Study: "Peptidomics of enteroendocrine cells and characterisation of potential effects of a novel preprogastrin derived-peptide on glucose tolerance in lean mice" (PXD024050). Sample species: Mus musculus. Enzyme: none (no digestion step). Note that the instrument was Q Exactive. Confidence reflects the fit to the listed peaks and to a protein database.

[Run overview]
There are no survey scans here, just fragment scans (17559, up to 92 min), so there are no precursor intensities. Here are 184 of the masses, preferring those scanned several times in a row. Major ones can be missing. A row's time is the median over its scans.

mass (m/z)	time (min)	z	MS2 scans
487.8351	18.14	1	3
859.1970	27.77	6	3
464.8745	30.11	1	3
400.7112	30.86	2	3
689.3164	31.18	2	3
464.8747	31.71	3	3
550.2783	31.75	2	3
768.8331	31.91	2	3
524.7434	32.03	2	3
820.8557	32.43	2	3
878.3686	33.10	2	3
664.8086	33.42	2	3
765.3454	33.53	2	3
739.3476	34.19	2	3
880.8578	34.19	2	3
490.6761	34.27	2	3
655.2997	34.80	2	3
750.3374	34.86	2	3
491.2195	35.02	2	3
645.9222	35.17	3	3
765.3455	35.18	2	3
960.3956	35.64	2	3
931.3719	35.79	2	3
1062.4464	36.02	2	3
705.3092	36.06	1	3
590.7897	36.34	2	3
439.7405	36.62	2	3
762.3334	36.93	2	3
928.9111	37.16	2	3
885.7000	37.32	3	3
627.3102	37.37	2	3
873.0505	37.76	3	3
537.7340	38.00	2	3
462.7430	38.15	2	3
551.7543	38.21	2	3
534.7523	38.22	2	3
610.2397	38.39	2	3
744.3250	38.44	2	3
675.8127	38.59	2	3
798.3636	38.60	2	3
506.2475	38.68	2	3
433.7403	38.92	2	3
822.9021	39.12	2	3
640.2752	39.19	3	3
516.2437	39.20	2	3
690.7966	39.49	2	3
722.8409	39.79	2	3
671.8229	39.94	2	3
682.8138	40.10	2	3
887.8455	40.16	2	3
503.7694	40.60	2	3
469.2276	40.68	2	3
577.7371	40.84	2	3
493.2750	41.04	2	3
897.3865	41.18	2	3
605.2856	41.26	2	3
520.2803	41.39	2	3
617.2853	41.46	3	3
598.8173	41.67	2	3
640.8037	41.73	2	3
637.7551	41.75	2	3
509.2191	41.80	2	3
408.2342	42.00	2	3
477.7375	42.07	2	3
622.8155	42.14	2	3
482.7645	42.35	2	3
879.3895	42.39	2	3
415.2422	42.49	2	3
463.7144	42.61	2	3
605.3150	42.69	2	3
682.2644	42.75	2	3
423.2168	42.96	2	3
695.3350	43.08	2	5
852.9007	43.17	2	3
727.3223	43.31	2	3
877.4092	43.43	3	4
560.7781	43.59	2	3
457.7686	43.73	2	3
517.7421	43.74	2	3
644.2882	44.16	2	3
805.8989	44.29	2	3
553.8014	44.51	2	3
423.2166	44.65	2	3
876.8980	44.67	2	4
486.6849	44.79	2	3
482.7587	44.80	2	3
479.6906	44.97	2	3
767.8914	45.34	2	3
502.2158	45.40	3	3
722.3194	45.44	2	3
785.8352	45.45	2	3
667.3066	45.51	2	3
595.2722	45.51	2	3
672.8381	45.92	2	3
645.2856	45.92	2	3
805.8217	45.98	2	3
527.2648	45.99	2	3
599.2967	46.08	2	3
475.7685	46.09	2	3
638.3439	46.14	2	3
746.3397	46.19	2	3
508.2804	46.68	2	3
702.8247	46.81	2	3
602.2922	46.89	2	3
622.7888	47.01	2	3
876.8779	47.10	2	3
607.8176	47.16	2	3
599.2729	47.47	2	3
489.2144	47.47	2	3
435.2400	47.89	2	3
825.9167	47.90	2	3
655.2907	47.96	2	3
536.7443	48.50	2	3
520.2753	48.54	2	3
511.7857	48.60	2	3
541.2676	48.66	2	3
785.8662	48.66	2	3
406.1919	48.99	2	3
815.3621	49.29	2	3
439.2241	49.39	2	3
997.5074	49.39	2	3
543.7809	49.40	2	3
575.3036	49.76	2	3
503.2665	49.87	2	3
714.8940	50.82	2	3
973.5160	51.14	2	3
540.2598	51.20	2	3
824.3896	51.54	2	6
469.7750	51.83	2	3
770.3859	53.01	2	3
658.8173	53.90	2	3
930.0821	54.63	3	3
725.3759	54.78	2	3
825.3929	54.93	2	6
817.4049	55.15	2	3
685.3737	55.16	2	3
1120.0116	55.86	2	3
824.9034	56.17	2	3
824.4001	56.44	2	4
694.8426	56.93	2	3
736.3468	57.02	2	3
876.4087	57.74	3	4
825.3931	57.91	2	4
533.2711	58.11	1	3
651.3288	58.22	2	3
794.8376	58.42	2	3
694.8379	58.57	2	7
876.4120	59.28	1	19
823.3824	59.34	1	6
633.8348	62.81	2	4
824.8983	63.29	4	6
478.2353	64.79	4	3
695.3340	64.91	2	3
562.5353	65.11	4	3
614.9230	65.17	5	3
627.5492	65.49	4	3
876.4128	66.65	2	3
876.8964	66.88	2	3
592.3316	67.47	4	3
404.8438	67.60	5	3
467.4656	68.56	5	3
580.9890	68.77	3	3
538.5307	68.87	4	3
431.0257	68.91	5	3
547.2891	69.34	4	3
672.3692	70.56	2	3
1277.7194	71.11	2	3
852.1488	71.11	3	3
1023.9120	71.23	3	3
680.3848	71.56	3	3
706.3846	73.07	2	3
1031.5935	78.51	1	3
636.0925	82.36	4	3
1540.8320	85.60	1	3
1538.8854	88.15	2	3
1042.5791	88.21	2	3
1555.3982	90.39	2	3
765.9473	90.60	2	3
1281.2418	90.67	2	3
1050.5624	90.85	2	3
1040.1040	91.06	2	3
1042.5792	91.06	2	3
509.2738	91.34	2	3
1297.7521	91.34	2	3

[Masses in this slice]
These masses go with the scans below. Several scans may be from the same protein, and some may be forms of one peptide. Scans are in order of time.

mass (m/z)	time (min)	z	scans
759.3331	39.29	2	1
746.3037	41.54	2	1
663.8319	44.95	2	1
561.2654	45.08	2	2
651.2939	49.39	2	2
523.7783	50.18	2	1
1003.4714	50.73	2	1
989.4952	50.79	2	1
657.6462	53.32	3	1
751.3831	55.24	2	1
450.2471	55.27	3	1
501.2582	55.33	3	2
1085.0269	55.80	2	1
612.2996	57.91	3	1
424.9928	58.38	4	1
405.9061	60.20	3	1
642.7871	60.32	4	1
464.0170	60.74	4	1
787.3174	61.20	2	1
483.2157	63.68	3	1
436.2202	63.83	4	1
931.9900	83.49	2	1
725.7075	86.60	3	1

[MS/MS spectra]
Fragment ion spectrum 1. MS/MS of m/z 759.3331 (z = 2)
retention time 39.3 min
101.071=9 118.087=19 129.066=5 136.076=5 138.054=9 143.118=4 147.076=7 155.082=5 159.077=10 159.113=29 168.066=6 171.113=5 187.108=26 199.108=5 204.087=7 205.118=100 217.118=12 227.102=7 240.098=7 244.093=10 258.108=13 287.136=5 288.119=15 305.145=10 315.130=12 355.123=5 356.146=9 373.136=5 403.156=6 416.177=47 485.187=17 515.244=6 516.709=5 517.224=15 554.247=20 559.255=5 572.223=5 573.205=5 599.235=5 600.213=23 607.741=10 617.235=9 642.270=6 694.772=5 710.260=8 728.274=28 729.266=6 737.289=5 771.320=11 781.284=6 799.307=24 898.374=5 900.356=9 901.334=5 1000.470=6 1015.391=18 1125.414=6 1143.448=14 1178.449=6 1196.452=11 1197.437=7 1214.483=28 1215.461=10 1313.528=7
Assignment: TGEQPEEEDQAVSV (0.99)
Protein: CRS1C-3 (Defa39, Q9D848)
What each peak is:
- Imm-Q, 101.071
- y1, 118.087
- AV-28 internal, 143.118
- b2, 159.077
- AV internal, 171.113
- y2-18, 187.108
- PE-28 internal, 199.108
- y2, 205.118
- PE internal, 227.102
- EQ-18 internal, 240.098
- DQ internal, 244.093
- EQ internal, 258.108
- b3, 288.119
- GEQ internal, 315.130
- EDQ-18 internal, 355.123
- PEE internal, 356.146
- EDQ internal, 373.136
- b4, 416.177
- PEEE internal, 485.187
- PEEED internal, 600.213
- b6, 642.270
- PEEEDQ internal, 728.274
- b7, 771.320
- b8, 900.356
- b9, 1015.391
- b10-18, 1125.414
- b10, 1143.448
- b11-18, 1196.452
- b11-17, 1197.437
- b11, 1214.483
- b12, 1313.528

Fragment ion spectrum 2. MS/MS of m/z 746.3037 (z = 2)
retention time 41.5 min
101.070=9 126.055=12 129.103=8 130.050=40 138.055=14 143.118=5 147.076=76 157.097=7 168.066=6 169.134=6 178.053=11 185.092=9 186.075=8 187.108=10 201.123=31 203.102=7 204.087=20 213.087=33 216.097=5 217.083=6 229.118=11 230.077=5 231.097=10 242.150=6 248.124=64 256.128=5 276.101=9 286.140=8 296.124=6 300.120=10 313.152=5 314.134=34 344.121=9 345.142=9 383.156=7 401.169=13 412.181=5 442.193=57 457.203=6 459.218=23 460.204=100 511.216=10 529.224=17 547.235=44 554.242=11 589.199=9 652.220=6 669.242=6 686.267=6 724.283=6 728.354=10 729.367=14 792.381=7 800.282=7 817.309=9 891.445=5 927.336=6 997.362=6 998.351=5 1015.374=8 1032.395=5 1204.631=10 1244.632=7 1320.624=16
Assignment: DLGGNDNMGASPDTQ (0.99)
Protein: Polymeric immunoglobulin receptor (Pigr, O70570)
What each peak is:
- Imm-Q, 101.070
- y1-17, 130.050
- y1, 147.076
- SP-28 internal, 157.097
- SP internal, 185.092
- a2, 201.123
- PD internal, 213.087
- GAS internal, 216.097
- DT internal, 217.083
- b2, 229.118
- ND internal, 230.077
- y2-17, 231.097
- y2, 248.124
- ASP internal, 256.128
- b3, 286.140
- PDT-18 internal, 296.124
- SPD internal, 300.120
- GASP internal, 313.152
- PDT internal, 314.134
- NDN internal, 344.121
- y3-18, 345.142
- SPDT internal, 401.169
- y4-18, 442.193
- b5, 457.203
- y4, 460.204
- y5-18, 529.224
- y5, 547.235
- b7-17, 669.242
- b7, 686.267
- b8-17, 800.282
- b8, 817.309
- b11-17, 1015.374

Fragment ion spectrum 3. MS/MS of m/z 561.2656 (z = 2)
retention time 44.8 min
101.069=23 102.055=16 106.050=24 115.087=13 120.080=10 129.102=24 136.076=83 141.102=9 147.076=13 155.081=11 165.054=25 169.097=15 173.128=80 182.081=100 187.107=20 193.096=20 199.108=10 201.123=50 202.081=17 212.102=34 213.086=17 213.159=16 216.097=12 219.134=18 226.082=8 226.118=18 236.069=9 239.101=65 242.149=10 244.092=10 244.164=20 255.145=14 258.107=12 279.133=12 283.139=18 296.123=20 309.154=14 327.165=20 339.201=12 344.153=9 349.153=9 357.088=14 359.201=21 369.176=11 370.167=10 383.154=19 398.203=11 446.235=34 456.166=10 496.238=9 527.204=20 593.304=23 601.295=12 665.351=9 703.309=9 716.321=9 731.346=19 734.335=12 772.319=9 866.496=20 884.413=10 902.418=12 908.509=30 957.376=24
Assignment: GGPASQQLSGGY (0.99)
Protein: Heterogeneous nuclear ribonucleoprotein H (Hnrnph1, O35737) (or a close relative)
What each peak is:
- Imm-Q, 101.069
- Imm-Y, 136.076
- y1, 182.081
- SGG internal, 202.081
- b3, 212.102
- GPA internal, 226.118
- y2, 239.101
- a4, 255.145
- b4, 283.139
- y3, 296.123
- SQQ internal, 344.153
- b5, 370.167
- y4, 383.154
- y5, 496.238

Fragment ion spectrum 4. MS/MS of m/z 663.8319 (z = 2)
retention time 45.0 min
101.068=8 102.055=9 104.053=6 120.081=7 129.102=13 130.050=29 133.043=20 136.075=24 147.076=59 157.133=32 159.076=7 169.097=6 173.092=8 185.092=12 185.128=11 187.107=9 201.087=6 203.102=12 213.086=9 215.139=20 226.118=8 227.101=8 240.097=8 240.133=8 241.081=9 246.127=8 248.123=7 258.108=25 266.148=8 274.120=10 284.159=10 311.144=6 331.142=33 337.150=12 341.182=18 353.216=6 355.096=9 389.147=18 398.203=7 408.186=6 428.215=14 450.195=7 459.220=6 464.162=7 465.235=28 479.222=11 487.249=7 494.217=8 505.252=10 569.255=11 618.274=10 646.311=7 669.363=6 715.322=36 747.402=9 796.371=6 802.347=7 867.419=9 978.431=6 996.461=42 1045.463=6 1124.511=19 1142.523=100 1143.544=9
Assignment: ALPDKSPPSSAEQ (0.99)
Protein: Ladinin-1 (Lad1, P57016)
What each peak is:
- Imm-E, 102.055
- y1-17, 130.050
- y1, 147.076
- a2, 157.133
- b2, 185.128
- y2-18, 258.108
- PDK internal, 341.182
- PDKS internal, 428.215
- PPSSAE internal, 569.255
- y6, 618.274
- y7, 715.322
- y8, 802.347
- y10, 1045.463
- y11-18, 1124.511
- y11, 1142.523

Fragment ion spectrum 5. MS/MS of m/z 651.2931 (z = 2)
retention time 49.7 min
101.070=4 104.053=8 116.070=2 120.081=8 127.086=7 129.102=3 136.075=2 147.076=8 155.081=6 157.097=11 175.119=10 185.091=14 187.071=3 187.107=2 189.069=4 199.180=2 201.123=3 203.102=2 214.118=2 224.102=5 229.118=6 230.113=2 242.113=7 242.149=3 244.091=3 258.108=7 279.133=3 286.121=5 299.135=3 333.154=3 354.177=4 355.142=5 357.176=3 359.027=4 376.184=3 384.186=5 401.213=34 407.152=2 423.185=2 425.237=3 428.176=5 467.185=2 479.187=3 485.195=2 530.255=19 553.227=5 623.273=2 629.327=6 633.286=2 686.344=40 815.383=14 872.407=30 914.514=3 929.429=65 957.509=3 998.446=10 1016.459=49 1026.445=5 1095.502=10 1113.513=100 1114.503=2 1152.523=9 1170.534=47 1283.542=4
Assignment: MGPSGGEGVEPER (0.99)
Protein: LIM and SH3 domain protein 1 (Lasp1, Q61792)
What each peak is:
- Imm-M, 104.053
- GP-28 internal, 127.086
- GV-28 internal, 129.102
- GP internal, 155.081
- GV internal, 157.097
- y1, 175.119
- PS internal, 185.091
- GE internal, 187.071
- b2, 189.069
- VE-28 internal, 201.123
- GPS-18 internal, 224.102
- VE internal, 229.118
- GPS internal, 242.113
- GGE internal, 244.091
- b3, 286.121
- GPSG internal, 299.135
- b4-18, 355.142
- y3-17, 384.186
- y3, 401.213
- PSGGE internal, 428.176
- PSGGEG internal, 485.195
- y4, 530.255
- y5, 629.327
- y6, 686.344
- y7, 815.383
- y8, 872.407
- y9, 929.429
- y10-18, 998.446
- y10, 1016.459
- y11-18, 1095.502
- y11, 1113.513
- y12-18, 1152.523
- y12, 1170.534

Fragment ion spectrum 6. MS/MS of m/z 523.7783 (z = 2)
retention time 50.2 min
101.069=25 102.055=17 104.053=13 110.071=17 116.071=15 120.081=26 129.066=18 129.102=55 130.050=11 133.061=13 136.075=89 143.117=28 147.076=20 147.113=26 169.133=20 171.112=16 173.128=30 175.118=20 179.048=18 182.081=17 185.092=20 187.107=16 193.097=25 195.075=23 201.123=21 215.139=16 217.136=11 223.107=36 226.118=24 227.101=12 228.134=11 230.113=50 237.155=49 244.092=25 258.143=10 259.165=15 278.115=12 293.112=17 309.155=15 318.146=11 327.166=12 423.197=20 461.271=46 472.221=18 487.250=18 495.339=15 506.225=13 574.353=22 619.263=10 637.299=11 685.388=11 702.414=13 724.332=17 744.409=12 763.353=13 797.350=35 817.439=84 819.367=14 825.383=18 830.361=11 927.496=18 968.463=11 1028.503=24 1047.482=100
Assignment: TQDQISNIK (0.98)
Protein: LIM and SH3 domain protein 1 (Lasp1, Q61792)
What each peak is:
- y1-18, 129.102
- y1, 147.113
- b2, 230.113
- y4, 461.271
- y5, 574.353
- y6-17, 685.388
- y6, 702.414
- y7, 817.439
- y8-18, 927.496

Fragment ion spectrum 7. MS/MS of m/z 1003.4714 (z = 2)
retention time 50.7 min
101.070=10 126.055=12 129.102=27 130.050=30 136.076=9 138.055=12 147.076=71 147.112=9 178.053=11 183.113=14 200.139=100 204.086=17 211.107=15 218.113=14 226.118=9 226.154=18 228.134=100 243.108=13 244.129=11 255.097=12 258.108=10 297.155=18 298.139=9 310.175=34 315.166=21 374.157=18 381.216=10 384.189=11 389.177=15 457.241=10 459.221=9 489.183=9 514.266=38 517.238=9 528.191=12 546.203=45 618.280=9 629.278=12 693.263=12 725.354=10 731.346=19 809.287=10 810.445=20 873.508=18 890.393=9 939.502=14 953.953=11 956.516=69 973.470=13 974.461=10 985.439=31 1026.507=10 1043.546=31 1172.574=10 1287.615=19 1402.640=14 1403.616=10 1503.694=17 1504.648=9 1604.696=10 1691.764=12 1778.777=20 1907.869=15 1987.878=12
Assignment: NLSSTTDDESPKLTQNGAQ (0.99)
Protein: Ladinin-1 (Lad1, P57016)
What each peak is:
- Imm-Q, 101.070
- y1-17, 130.050
- y1, 147.076
- a2, 200.139
- b2-17, 211.107
- y2, 218.113
- PK internal, 226.154
- b2, 228.134
- QN internal, 243.108
- y3-17, 258.108
- b3-18, 297.155
- b3-17, 298.139
- b3, 315.166
- b4-18, 384.189
- y4, 389.177
- LTQN internal, 457.241
- y5, 517.238
- y6, 618.280
- b12-18(2+), 629.278
- y9, 956.516
- y10, 1043.546
- y12, 1287.615
- y13, 1402.640
- y14, 1503.694
- y16, 1691.764

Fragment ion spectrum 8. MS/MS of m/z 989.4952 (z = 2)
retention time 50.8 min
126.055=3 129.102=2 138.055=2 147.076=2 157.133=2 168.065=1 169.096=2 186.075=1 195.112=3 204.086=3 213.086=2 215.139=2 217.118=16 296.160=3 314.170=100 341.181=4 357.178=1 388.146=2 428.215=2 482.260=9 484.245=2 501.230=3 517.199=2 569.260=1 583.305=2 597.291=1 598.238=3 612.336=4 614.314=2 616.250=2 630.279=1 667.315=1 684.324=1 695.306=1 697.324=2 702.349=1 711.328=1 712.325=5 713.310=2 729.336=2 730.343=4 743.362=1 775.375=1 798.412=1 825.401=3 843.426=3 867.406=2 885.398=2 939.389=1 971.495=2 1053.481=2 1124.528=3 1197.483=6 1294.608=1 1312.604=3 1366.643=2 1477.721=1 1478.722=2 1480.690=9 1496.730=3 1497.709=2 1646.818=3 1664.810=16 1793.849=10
Assignment: ALPDKSPPSSAEQSTPAPPT (0.90)
Protein: Ladinin-1 (Lad1, P57016)
What each peak is:
- a2, 157.133
- PA internal, 169.096
- PP internal, 195.112
- PD internal, 213.086
- y2, 217.118
- y3-18, 296.160
- y3, 314.170
- PDK internal, 341.181
- STPA internal, 357.178
- PDKS internal, 428.215
- y5, 482.260
- PPSSAE internal, 569.260
- y6, 583.305
- b6, 612.336
- y14, 1366.643
- b15-18, 1478.722
- b15, 1496.730
- b17, 1664.810
- y18, 1793.849

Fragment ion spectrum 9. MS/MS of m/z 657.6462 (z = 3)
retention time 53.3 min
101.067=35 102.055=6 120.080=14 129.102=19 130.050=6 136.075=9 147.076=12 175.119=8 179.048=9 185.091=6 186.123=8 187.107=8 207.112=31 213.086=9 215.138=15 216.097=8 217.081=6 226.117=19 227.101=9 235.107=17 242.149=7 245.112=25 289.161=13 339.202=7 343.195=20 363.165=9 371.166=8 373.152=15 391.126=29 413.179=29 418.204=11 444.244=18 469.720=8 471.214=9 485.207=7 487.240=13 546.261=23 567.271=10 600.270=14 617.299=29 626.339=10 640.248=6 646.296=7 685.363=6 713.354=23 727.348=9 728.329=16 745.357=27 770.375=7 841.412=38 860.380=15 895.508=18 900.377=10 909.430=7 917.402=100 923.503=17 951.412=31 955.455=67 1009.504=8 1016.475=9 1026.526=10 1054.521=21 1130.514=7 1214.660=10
Assignment: ANEREIQNVGDQAQENR (0.99)
Protein: Polymeric immunoglobulin receptor (Pigr, O70570)
What each peak is:
- Imm-E, 102.055
- y1, 175.119
- IQ internal, 242.149
- y2, 289.161
- y3, 418.204
- b8-17(2+), 469.720
- y4, 546.261
- b5, 600.270
- y5, 617.299
- a6, 685.363
- b6, 713.354
- y6-18, 727.348
- y6-17, 728.329
- y6, 745.357
- b7, 841.412
- y7, 860.380
- y8-17, 900.377
- y8, 917.402
- b8, 955.455
- y9, 1016.475
- a9, 1026.526
- b9, 1054.521
- y10, 1130.514

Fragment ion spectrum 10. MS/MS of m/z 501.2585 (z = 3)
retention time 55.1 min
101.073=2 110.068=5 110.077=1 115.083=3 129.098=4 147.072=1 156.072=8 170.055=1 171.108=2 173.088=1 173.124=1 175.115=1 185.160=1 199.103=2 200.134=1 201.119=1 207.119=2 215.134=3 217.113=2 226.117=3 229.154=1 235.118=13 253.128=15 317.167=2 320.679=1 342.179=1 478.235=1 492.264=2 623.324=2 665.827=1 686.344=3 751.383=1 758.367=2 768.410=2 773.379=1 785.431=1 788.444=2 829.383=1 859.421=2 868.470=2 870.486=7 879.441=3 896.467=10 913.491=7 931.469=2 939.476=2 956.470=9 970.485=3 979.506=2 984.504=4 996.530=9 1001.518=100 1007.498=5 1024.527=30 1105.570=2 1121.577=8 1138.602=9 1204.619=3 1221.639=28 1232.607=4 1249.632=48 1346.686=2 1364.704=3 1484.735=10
Assignment: RRPTEQQQPQPH (0.99)
Protein: LIM and SH3 domain protein 1 (Lasp1, Q61792)
What each peak is:
- y2-18, 235.118
- y2, 253.128
- b5(2+), 320.679
- y4, 478.235
- b5-17, 623.324
- b6-17, 751.383
- b6, 768.410
- a7, 868.470
- b7-17, 879.441
- b7, 896.467
- a8, 996.530
- b8-17, 1007.498
- b8, 1024.527
- b9, 1121.577
- a10, 1221.639
- b10-17, 1232.607
- b10, 1249.632
- b11, 1346.686

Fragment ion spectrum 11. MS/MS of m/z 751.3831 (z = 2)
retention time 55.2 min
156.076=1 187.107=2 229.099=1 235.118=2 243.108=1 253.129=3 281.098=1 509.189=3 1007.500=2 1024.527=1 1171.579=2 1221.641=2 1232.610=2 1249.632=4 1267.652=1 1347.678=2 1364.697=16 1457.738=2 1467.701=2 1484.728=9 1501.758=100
Same neutral mass as scan 10, in a different charge state and at about the same time. Recurring here: that scan's b8, b10 and y2.
Assignment: RRPTEQQQPQPH (0.90)
Protein: LIM and SH3 domain protein 1 (Lasp1, Q61792)
What each peak is:
- y1, 156.076
- y2-18, 235.118
- y2, 253.129
- b8-17, 1007.500
- b8, 1024.527
- a10, 1221.641
- b10-17, 1232.610
- b10, 1249.632
- precursor, 1501.758

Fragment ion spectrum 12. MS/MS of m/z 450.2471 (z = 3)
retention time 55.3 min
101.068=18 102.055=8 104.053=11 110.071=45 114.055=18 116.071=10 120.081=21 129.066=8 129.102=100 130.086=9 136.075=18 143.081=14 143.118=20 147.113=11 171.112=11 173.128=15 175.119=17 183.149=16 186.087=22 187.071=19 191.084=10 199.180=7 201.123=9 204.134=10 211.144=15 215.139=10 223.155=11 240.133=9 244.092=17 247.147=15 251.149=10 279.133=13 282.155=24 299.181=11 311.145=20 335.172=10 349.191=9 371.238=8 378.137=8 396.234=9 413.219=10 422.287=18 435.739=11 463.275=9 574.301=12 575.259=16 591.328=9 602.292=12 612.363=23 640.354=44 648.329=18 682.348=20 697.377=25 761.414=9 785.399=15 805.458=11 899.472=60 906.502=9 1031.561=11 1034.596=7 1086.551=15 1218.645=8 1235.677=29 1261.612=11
Assignment: (ac)-ASNKTTLQKMGK (0.99)
Protein: Chromobox protein homolog 3 (Cbx3, P23198)
What each peak is:
- Imm-M, 104.053
- b1, 114.055
- y1-18, 129.102
- y1-17, 130.086
- y1, 147.113
- y2, 204.134
- y3, 335.172
- y4, 463.275
- y5-17, 574.301
- y5, 591.328
- y7, 805.458
- y8, 906.502
- y9, 1034.596
- y11-17, 1218.645
- y11, 1235.677

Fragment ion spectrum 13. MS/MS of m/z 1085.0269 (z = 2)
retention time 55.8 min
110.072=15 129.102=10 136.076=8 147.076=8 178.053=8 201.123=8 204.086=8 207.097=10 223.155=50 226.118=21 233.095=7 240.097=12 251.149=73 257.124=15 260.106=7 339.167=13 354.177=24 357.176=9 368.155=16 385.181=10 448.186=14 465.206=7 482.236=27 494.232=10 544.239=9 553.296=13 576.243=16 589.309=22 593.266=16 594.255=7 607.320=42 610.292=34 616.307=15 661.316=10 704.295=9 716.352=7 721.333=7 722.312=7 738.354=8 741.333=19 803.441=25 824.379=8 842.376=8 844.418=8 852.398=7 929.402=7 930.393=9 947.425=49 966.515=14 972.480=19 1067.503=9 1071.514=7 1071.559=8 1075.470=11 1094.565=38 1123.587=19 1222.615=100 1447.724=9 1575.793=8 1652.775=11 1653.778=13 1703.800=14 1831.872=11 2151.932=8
Assignment: HIPTSAPVYQQPQQQQMTS (0.99)
Protein: LIM and SH3 domain protein 1 (Lasp1, Q61792)
What each peak is:
- Imm-H, 110.072
- Imm-Y, 136.076
- y2, 207.097
- a2, 223.155
- QP internal, 226.118
- MT internal, 233.095
- b2, 251.149
- QQ internal, 257.124
- QM internal, 260.106
- QQP internal, 354.177
- PTSA internal, 357.176
- QQQ internal, 385.181
- y4-18, 448.186
- QQPQ internal, 482.236
- PTSAPV internal, 553.296
- y5-18, 576.243
- b6-18, 589.309
- y5, 594.255
- b6, 607.320
- PQQQQ internal, 610.292
- PVYQQ internal, 616.307
- y6-18, 704.295
- y6, 722.312
- PQQQQM internal, 741.333
- b8, 803.441
- y8-18, 929.402
- y8-17, 930.393
- y8, 947.425
- b9, 966.515
- y9, 1075.470
- b10, 1094.565
- b11, 1222.615
- b13, 1447.724
- b14, 1575.793

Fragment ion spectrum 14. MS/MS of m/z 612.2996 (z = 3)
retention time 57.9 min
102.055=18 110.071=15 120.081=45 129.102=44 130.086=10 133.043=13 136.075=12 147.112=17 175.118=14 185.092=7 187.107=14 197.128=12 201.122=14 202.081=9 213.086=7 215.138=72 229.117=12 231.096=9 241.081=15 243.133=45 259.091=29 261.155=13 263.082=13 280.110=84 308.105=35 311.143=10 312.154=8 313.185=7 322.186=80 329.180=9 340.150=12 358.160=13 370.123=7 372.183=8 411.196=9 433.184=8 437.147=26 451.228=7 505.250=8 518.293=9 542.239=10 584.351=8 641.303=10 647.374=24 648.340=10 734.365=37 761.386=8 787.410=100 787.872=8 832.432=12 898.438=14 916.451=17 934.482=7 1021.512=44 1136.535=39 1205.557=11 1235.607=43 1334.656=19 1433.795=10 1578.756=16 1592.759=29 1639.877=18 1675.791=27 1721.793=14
Assignment: LEEEVVDSSISEKENK (0.99)
Protein: Polymeric immunoglobulin receptor (Pigr, O70570)
What each peak is:
- Imm-E, 102.055
- y1-18, 129.102
- y1-17, 130.086
- y1, 147.112
- a2, 215.138
- b2, 243.133
- y2, 261.155
- EEV-18 internal, 340.150
- EEV internal, 358.160
- y4, 518.293
- y6, 734.365
- b14(2+), 787.872
- y8, 934.482
- y9, 1021.512
- y10, 1136.535
- y11, 1235.607
- y14, 1592.759
- y15, 1721.793

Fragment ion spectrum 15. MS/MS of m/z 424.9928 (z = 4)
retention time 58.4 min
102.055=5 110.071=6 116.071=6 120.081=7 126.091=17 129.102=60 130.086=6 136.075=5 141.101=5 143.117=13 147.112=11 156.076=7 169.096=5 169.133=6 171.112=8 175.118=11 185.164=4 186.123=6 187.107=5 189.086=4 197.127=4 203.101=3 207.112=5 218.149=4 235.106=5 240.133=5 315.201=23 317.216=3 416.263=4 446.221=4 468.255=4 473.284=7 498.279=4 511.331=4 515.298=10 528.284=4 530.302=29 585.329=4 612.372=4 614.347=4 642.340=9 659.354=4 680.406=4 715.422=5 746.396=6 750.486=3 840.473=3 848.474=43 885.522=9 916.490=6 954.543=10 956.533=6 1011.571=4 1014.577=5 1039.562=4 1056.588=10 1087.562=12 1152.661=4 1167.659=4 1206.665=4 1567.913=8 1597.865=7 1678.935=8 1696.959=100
Assignment: VSEKTPVSEKTPVPAK (0.90)
Protein: Ladinin-1 (Lad1, P57016)
What each peak is:
- Imm-E, 102.055
- y1-18, 129.102
- y1-17, 130.086
- y1, 147.112
- b2-18, 169.096
- b2, 187.107
- y2, 218.149
- y3, 315.201
- y5, 511.331
- y6, 612.372
- a6, 614.347
- b6, 642.340
- y9, 956.533
- y11, 1152.661
- y15, 1597.865

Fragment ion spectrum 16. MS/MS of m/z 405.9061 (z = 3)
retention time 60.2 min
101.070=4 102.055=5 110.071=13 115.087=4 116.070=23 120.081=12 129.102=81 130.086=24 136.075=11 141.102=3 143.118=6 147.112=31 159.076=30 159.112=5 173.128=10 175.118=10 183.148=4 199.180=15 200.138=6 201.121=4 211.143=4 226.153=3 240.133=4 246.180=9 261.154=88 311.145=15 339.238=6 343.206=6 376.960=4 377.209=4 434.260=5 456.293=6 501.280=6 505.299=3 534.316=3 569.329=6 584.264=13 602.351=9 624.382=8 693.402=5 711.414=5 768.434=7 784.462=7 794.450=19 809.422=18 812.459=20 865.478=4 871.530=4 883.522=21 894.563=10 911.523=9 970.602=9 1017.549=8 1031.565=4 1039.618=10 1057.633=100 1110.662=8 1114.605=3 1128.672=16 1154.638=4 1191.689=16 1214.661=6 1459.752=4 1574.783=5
Assignment: SASVRLPASTVK (0.99)
Protein: Ladinin-1 (Lad1, P57016)
What each peak is:
- y1-18, 129.102
- y1-17, 130.086
- y1, 147.112
- b2, 159.076
- y2, 246.180
- SVR internal, 343.206
- y4, 434.260
- SVRL internal, 456.293
- b5, 501.280
- y5, 505.299
- y6, 602.351
- b7-18, 693.402
- b7, 711.414
- y8, 871.530
- y9, 970.602
- y10-18, 1039.618
- y10, 1057.633
- y11-18, 1110.662
- y11, 1128.672

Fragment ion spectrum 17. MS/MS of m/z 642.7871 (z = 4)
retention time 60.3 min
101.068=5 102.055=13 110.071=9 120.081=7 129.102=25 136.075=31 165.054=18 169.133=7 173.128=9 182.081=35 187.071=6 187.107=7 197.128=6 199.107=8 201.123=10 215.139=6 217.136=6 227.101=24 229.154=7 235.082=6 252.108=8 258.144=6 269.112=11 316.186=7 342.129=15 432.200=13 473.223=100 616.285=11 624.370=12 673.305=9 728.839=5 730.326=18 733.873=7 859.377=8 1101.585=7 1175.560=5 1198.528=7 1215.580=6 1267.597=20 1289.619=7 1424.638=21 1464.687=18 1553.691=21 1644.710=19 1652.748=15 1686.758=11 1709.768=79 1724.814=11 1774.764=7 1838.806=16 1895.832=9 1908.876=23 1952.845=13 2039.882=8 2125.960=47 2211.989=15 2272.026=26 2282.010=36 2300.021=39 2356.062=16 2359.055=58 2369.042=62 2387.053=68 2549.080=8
Assignment: SRMGPSGGEGVEPERREAQDSSSY (0.99)
Protein: LIM and SH3 domain protein 1 (Lasp1, Q61792)
What each peak is:
- Imm-E, 102.055
- Imm-Y, 136.075
- y1, 182.081
- GE internal, 187.071
- EP-28 internal, 199.107
- EP internal, 227.101
- y2, 269.112
- b4, 432.200
- b6, 616.285
- b7, 673.305
- b8, 730.326
- b9, 859.377
- y10, 1198.528
- y12, 1424.638
- y13, 1553.691
- y14, 1652.748
- y15, 1709.768
- y16, 1838.806
- y17, 1895.832
- y18, 1952.845
- y19, 2039.882
- b20, 2125.960
- a22, 2272.026
- b22-18, 2282.010
- b22, 2300.021
- a23, 2359.055
- b23-18, 2369.042
- b23, 2387.053

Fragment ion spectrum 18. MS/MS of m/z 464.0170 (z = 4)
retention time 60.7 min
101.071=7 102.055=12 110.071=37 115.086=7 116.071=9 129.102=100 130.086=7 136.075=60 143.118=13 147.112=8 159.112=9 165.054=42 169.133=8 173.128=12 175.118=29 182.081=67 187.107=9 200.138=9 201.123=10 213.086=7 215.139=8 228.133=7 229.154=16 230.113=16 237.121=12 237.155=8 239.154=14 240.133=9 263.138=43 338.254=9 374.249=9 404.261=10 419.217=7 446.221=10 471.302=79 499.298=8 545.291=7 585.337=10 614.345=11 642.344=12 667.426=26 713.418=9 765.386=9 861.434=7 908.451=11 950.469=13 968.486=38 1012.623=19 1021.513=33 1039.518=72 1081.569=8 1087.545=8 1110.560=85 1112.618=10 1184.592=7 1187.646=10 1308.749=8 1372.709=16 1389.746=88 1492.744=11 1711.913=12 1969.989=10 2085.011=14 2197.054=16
Relative to scan 15, the neutral mass is about 156.10 Da heavier. Recurring here: scan 15's b2 and b6. Moved by the same mass: scan 15's y2 to 374.249 (y3 here), y3 to 471.302 (y4 here), y5 to 667.426 (y6 here), y11 to 1308.749 (y12 here).
Assignment: VSEKTPVSEKTPVPAKR (0.99)
Protein: Ladinin-1 (Lad1, P57016)
What each peak is:
- Imm-E, 102.055
- a2, 159.112
- y1, 175.118
- b2, 187.107
- y3, 374.249
- y4, 471.302
- b5, 545.291
- a6, 614.345
- b6, 642.344
- y6, 667.426
- y12, 1308.749

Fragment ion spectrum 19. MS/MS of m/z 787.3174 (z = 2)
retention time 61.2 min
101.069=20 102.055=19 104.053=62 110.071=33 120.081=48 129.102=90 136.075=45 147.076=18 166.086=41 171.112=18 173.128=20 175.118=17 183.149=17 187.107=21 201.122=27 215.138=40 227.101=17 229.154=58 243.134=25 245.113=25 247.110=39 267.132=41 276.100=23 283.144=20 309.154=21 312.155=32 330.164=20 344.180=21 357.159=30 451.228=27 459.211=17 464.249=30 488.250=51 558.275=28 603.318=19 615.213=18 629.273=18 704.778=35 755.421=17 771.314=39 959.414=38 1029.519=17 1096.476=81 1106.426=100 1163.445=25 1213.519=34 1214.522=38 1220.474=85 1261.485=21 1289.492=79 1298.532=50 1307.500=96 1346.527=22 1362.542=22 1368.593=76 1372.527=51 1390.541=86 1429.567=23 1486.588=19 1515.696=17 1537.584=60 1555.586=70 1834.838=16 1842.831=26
Assignment: SGMSDHRYGDGGSTF (0.99)
Protein: Heterogeneous nuclear ribonucleoprotein H (Hnrnph1, O35737)
What each peak is:
- Imm-M, 104.053
- Imm-H, 110.071
- Imm-F, 120.081
- Imm-Y, 136.075
- y1, 166.086
- y2, 267.132
- b3, 276.100
- b6, 615.213
- b14(2+), 704.778
- b7, 771.314
- y9, 959.414
- y10, 1096.476
- b10, 1106.426
- b11, 1163.445
- b12, 1220.474
- b13-18, 1289.492
- y12, 1298.532
- b13, 1307.500
- b14-18, 1390.541
- y13, 1429.567
- y14, 1486.588

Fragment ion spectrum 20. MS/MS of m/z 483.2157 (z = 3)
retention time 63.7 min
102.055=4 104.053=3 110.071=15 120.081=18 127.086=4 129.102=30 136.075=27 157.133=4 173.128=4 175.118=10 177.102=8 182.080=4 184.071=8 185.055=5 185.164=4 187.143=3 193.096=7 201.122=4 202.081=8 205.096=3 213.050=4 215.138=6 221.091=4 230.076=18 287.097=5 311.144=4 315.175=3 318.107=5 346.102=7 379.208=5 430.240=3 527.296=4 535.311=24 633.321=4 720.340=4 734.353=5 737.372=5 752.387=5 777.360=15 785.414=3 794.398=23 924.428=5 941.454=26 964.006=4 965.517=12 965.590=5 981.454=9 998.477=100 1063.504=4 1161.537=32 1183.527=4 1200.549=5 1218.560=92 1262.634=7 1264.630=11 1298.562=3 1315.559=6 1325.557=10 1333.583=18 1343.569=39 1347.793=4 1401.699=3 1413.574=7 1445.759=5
Assignment: NDGYGFGSDRFGR (0.99)
Protein: Heterogeneous nuclear ribonucleoprotein H (Hnrnph1, O35737) (or a close relative)
What each peak is:
- Imm-F, 120.081
- Imm-Y, 136.075
- y1, 175.118
- GF-28 internal, 177.102
- GY-28 internal, 193.096
- a2, 202.081
- GF internal, 205.096
- b2-17, 213.050
- GY internal, 221.091
- b2, 230.076
- b3, 287.097
- y3, 379.208
- y4, 535.311
- y6-17, 720.340
- y6, 737.372
- y7-17, 777.360
- y8-17, 924.428
- y8, 941.454
- y9-17, 981.454
- y9, 998.477
- y10, 1161.537
- y11-18, 1200.549
- y11, 1218.560
- y12, 1333.583

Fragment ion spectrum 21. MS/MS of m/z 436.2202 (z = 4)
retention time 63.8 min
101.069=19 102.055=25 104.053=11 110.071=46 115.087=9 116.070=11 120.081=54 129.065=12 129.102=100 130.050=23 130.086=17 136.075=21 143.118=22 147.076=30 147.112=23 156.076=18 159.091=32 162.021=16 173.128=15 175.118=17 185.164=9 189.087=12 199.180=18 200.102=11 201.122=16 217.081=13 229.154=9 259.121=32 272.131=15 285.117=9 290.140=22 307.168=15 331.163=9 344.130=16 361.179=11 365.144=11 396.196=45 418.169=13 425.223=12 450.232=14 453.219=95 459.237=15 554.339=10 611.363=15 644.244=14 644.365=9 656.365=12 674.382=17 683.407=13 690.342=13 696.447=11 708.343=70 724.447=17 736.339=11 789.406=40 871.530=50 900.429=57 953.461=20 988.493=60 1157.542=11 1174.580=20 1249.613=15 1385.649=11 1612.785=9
Assignment: EQRGPWAQDEERLK (0.90)
Protein: Ladinin-1 (Lad1, P57016)
What each peak is:
- a1, 102.055
- y1-18, 129.102
- y1-17, 130.086
- y1, 147.112
- Imm-W, 159.091
- b3-18, 396.196
- y7-18(2+), 450.232
- b4-18, 453.219
- y7(2+), 459.237
- y5-18, 656.365
- y5, 674.382
- y6, 789.406
- b8, 953.461
- y8, 988.493
- y9, 1174.580

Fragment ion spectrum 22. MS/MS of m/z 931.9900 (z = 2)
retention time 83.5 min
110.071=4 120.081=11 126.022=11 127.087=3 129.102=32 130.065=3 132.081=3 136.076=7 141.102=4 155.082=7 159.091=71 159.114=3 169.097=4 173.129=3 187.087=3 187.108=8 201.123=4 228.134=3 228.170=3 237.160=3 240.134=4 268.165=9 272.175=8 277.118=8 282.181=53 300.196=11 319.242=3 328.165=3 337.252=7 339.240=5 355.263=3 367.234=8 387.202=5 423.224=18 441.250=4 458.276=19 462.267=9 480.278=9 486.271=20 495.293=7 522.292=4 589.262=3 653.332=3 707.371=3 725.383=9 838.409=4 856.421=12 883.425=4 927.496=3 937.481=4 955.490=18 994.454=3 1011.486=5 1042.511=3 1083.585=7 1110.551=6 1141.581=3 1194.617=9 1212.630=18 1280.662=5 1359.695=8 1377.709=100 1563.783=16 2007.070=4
Assignment: VSLWPGLVQTEMVKEF (0.99)
Protein: Dehydrogenase/reductase SDR family member 1 (Dhrs1, Q99L04)
What each peak is:
- Imm-F, 120.081
- PG-28 internal, 127.087
- PG internal, 155.082
- Imm-W, 159.091
- a2, 159.114
- b2-18, 169.097
- SL-28 internal, 173.129
- b2, 187.108
- SL internal, 201.123
- VQ internal, 228.134
- VK internal, 228.170
- PGL internal, 268.165
- y2-18, 277.118
- b3-18, 282.181
- PGLV internal, 367.234
- SLW internal, 387.202
- y3, 423.224
- a4, 458.276
- b4, 486.271
- PGLVQ internal, 495.293
- y4, 522.292
- y5, 653.332
- y7, 883.425
- y8-17, 994.454
- y8, 1011.486
- y9, 1110.551
- y11, 1280.662
- y12-18, 1359.695
- y12, 1377.709
- y13, 1563.783

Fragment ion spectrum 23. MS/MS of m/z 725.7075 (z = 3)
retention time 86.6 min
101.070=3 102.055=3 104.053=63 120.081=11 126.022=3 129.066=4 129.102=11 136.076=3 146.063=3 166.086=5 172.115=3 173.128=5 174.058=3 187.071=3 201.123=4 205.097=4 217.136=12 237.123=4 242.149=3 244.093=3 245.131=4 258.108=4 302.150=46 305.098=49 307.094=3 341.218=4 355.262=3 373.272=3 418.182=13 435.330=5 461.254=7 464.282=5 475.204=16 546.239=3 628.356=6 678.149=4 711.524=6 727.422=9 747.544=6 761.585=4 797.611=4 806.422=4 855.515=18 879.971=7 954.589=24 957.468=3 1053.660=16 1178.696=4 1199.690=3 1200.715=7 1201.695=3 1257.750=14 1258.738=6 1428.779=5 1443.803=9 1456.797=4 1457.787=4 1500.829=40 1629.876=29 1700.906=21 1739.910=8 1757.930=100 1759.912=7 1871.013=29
Assignment: (ac)-MMLGAEGGEGFVVKVRGLPW (0.99)
Protein: Heterogeneous nuclear ribonucleoprotein H (Hnrnph1, O35737)
What each peak is:
- GA-28 internal, 101.070
- Imm-E, 102.055
- Imm-M, 104.053
- Imm-F, 120.081
- GA internal, 129.066
- a1, 146.063
- b1, 174.058
- EG internal, 187.071
- y1, 205.097
- ML-28 internal, 217.136
- LGA internal, 242.149
- EGG internal, 244.093
- ML internal, 245.131
- GAE internal, 258.108
- y2, 302.150
- b2, 305.098
- b3, 418.182
- b4, 475.204
- b5, 546.239
- y5, 628.356
- y6, 727.422
- y7, 855.515
- y8, 954.589
- y9, 1053.660
- y10, 1200.715
- y11, 1257.750
- y13, 1443.803
- y14, 1500.829
- y15, 1629.876
- y16, 1700.906
- y17-18, 1739.910
- y17, 1757.930
- y18, 1871.013

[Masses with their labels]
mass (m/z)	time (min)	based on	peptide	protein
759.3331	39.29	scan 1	TGEQPEEEDQAVSV	Defa39
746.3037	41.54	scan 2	DLGGNDNMGASPDTQ	Pigr
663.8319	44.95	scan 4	ALPDKSPPSSAEQ	Lad1
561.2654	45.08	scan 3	GGPASQQLSGGY	Hnrnph1 (or a close relative)
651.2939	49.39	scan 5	MGPSGGEGVEPER	Lasp1
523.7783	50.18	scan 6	TQDQISNIK	Lasp1
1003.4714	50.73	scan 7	NLSSTTDDESPKLTQNGAQ	Lad1
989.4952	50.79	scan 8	ALPDKSPPSSAEQSTPAPPT	Lad1
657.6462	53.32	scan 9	ANEREIQNVGDQAQENR	Pigr
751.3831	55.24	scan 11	RRPTEQQQPQPH	Lasp1
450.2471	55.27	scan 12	(ac)-ASNKTTLQKMGK	Cbx3
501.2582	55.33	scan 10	RRPTEQQQPQPH	Lasp1
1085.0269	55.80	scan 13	HIPTSAPVYQQPQQQQMTS	Lasp1
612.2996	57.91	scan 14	LEEEVVDSSISEKENK	Pigr
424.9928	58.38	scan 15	VSEKTPVSEKTPVPAK	Lad1
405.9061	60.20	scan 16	SASVRLPASTVK	Lad1
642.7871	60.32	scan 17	SRMGPSGGEGVEPERREAQDSSSY	Lasp1
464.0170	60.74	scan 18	VSEKTPVSEKTPVPAKR	Lad1
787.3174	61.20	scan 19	SGMSDHRYGDGGSTF	Hnrnph1
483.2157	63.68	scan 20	NDGYGFGSDRFGR	Hnrnph1 (or a close relative)
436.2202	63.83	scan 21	EQRGPWAQDEERLK	Lad1
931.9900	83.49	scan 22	VSLWPGLVQTEMVKEF	Dhrs1
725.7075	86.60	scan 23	(ac)-MMLGAEGGEGFVVKVRGLPW	Hnrnph1

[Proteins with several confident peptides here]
- Scans 2, 9 and 14: 3 peptides of Polymeric immunoglobulin receptor (Pigr, O70570). These scans cover residues 587-602, 611-627 and 698-712 of its 771 residues.
- Scans 3, 19, 20 and 23: 4 peptides of Heterogeneous nuclear ribonucleoprotein H (Hnrnph1, O35737). These scans cover residues 1-20, 250-262, 269-283 and 409-420 of its 449 residues. 2 of the peptides could also come from a close relative.
- Scans 4, 7, 8, 15, 16, 18 and 21: 7 peptides of Ladinin-1 (Lad1, P57016). These scans cover residues 36-54, 147-160, 183-199, 323-342 and 403-414 of its 528 residues.
- Scans 5, 6, 10, 11, 13 and 17: 5 peptides of LIM and SH3 domain protein 1 (Lasp1, Q61792). These scans cover residues 113-121 and 129-183 of its 263 residues.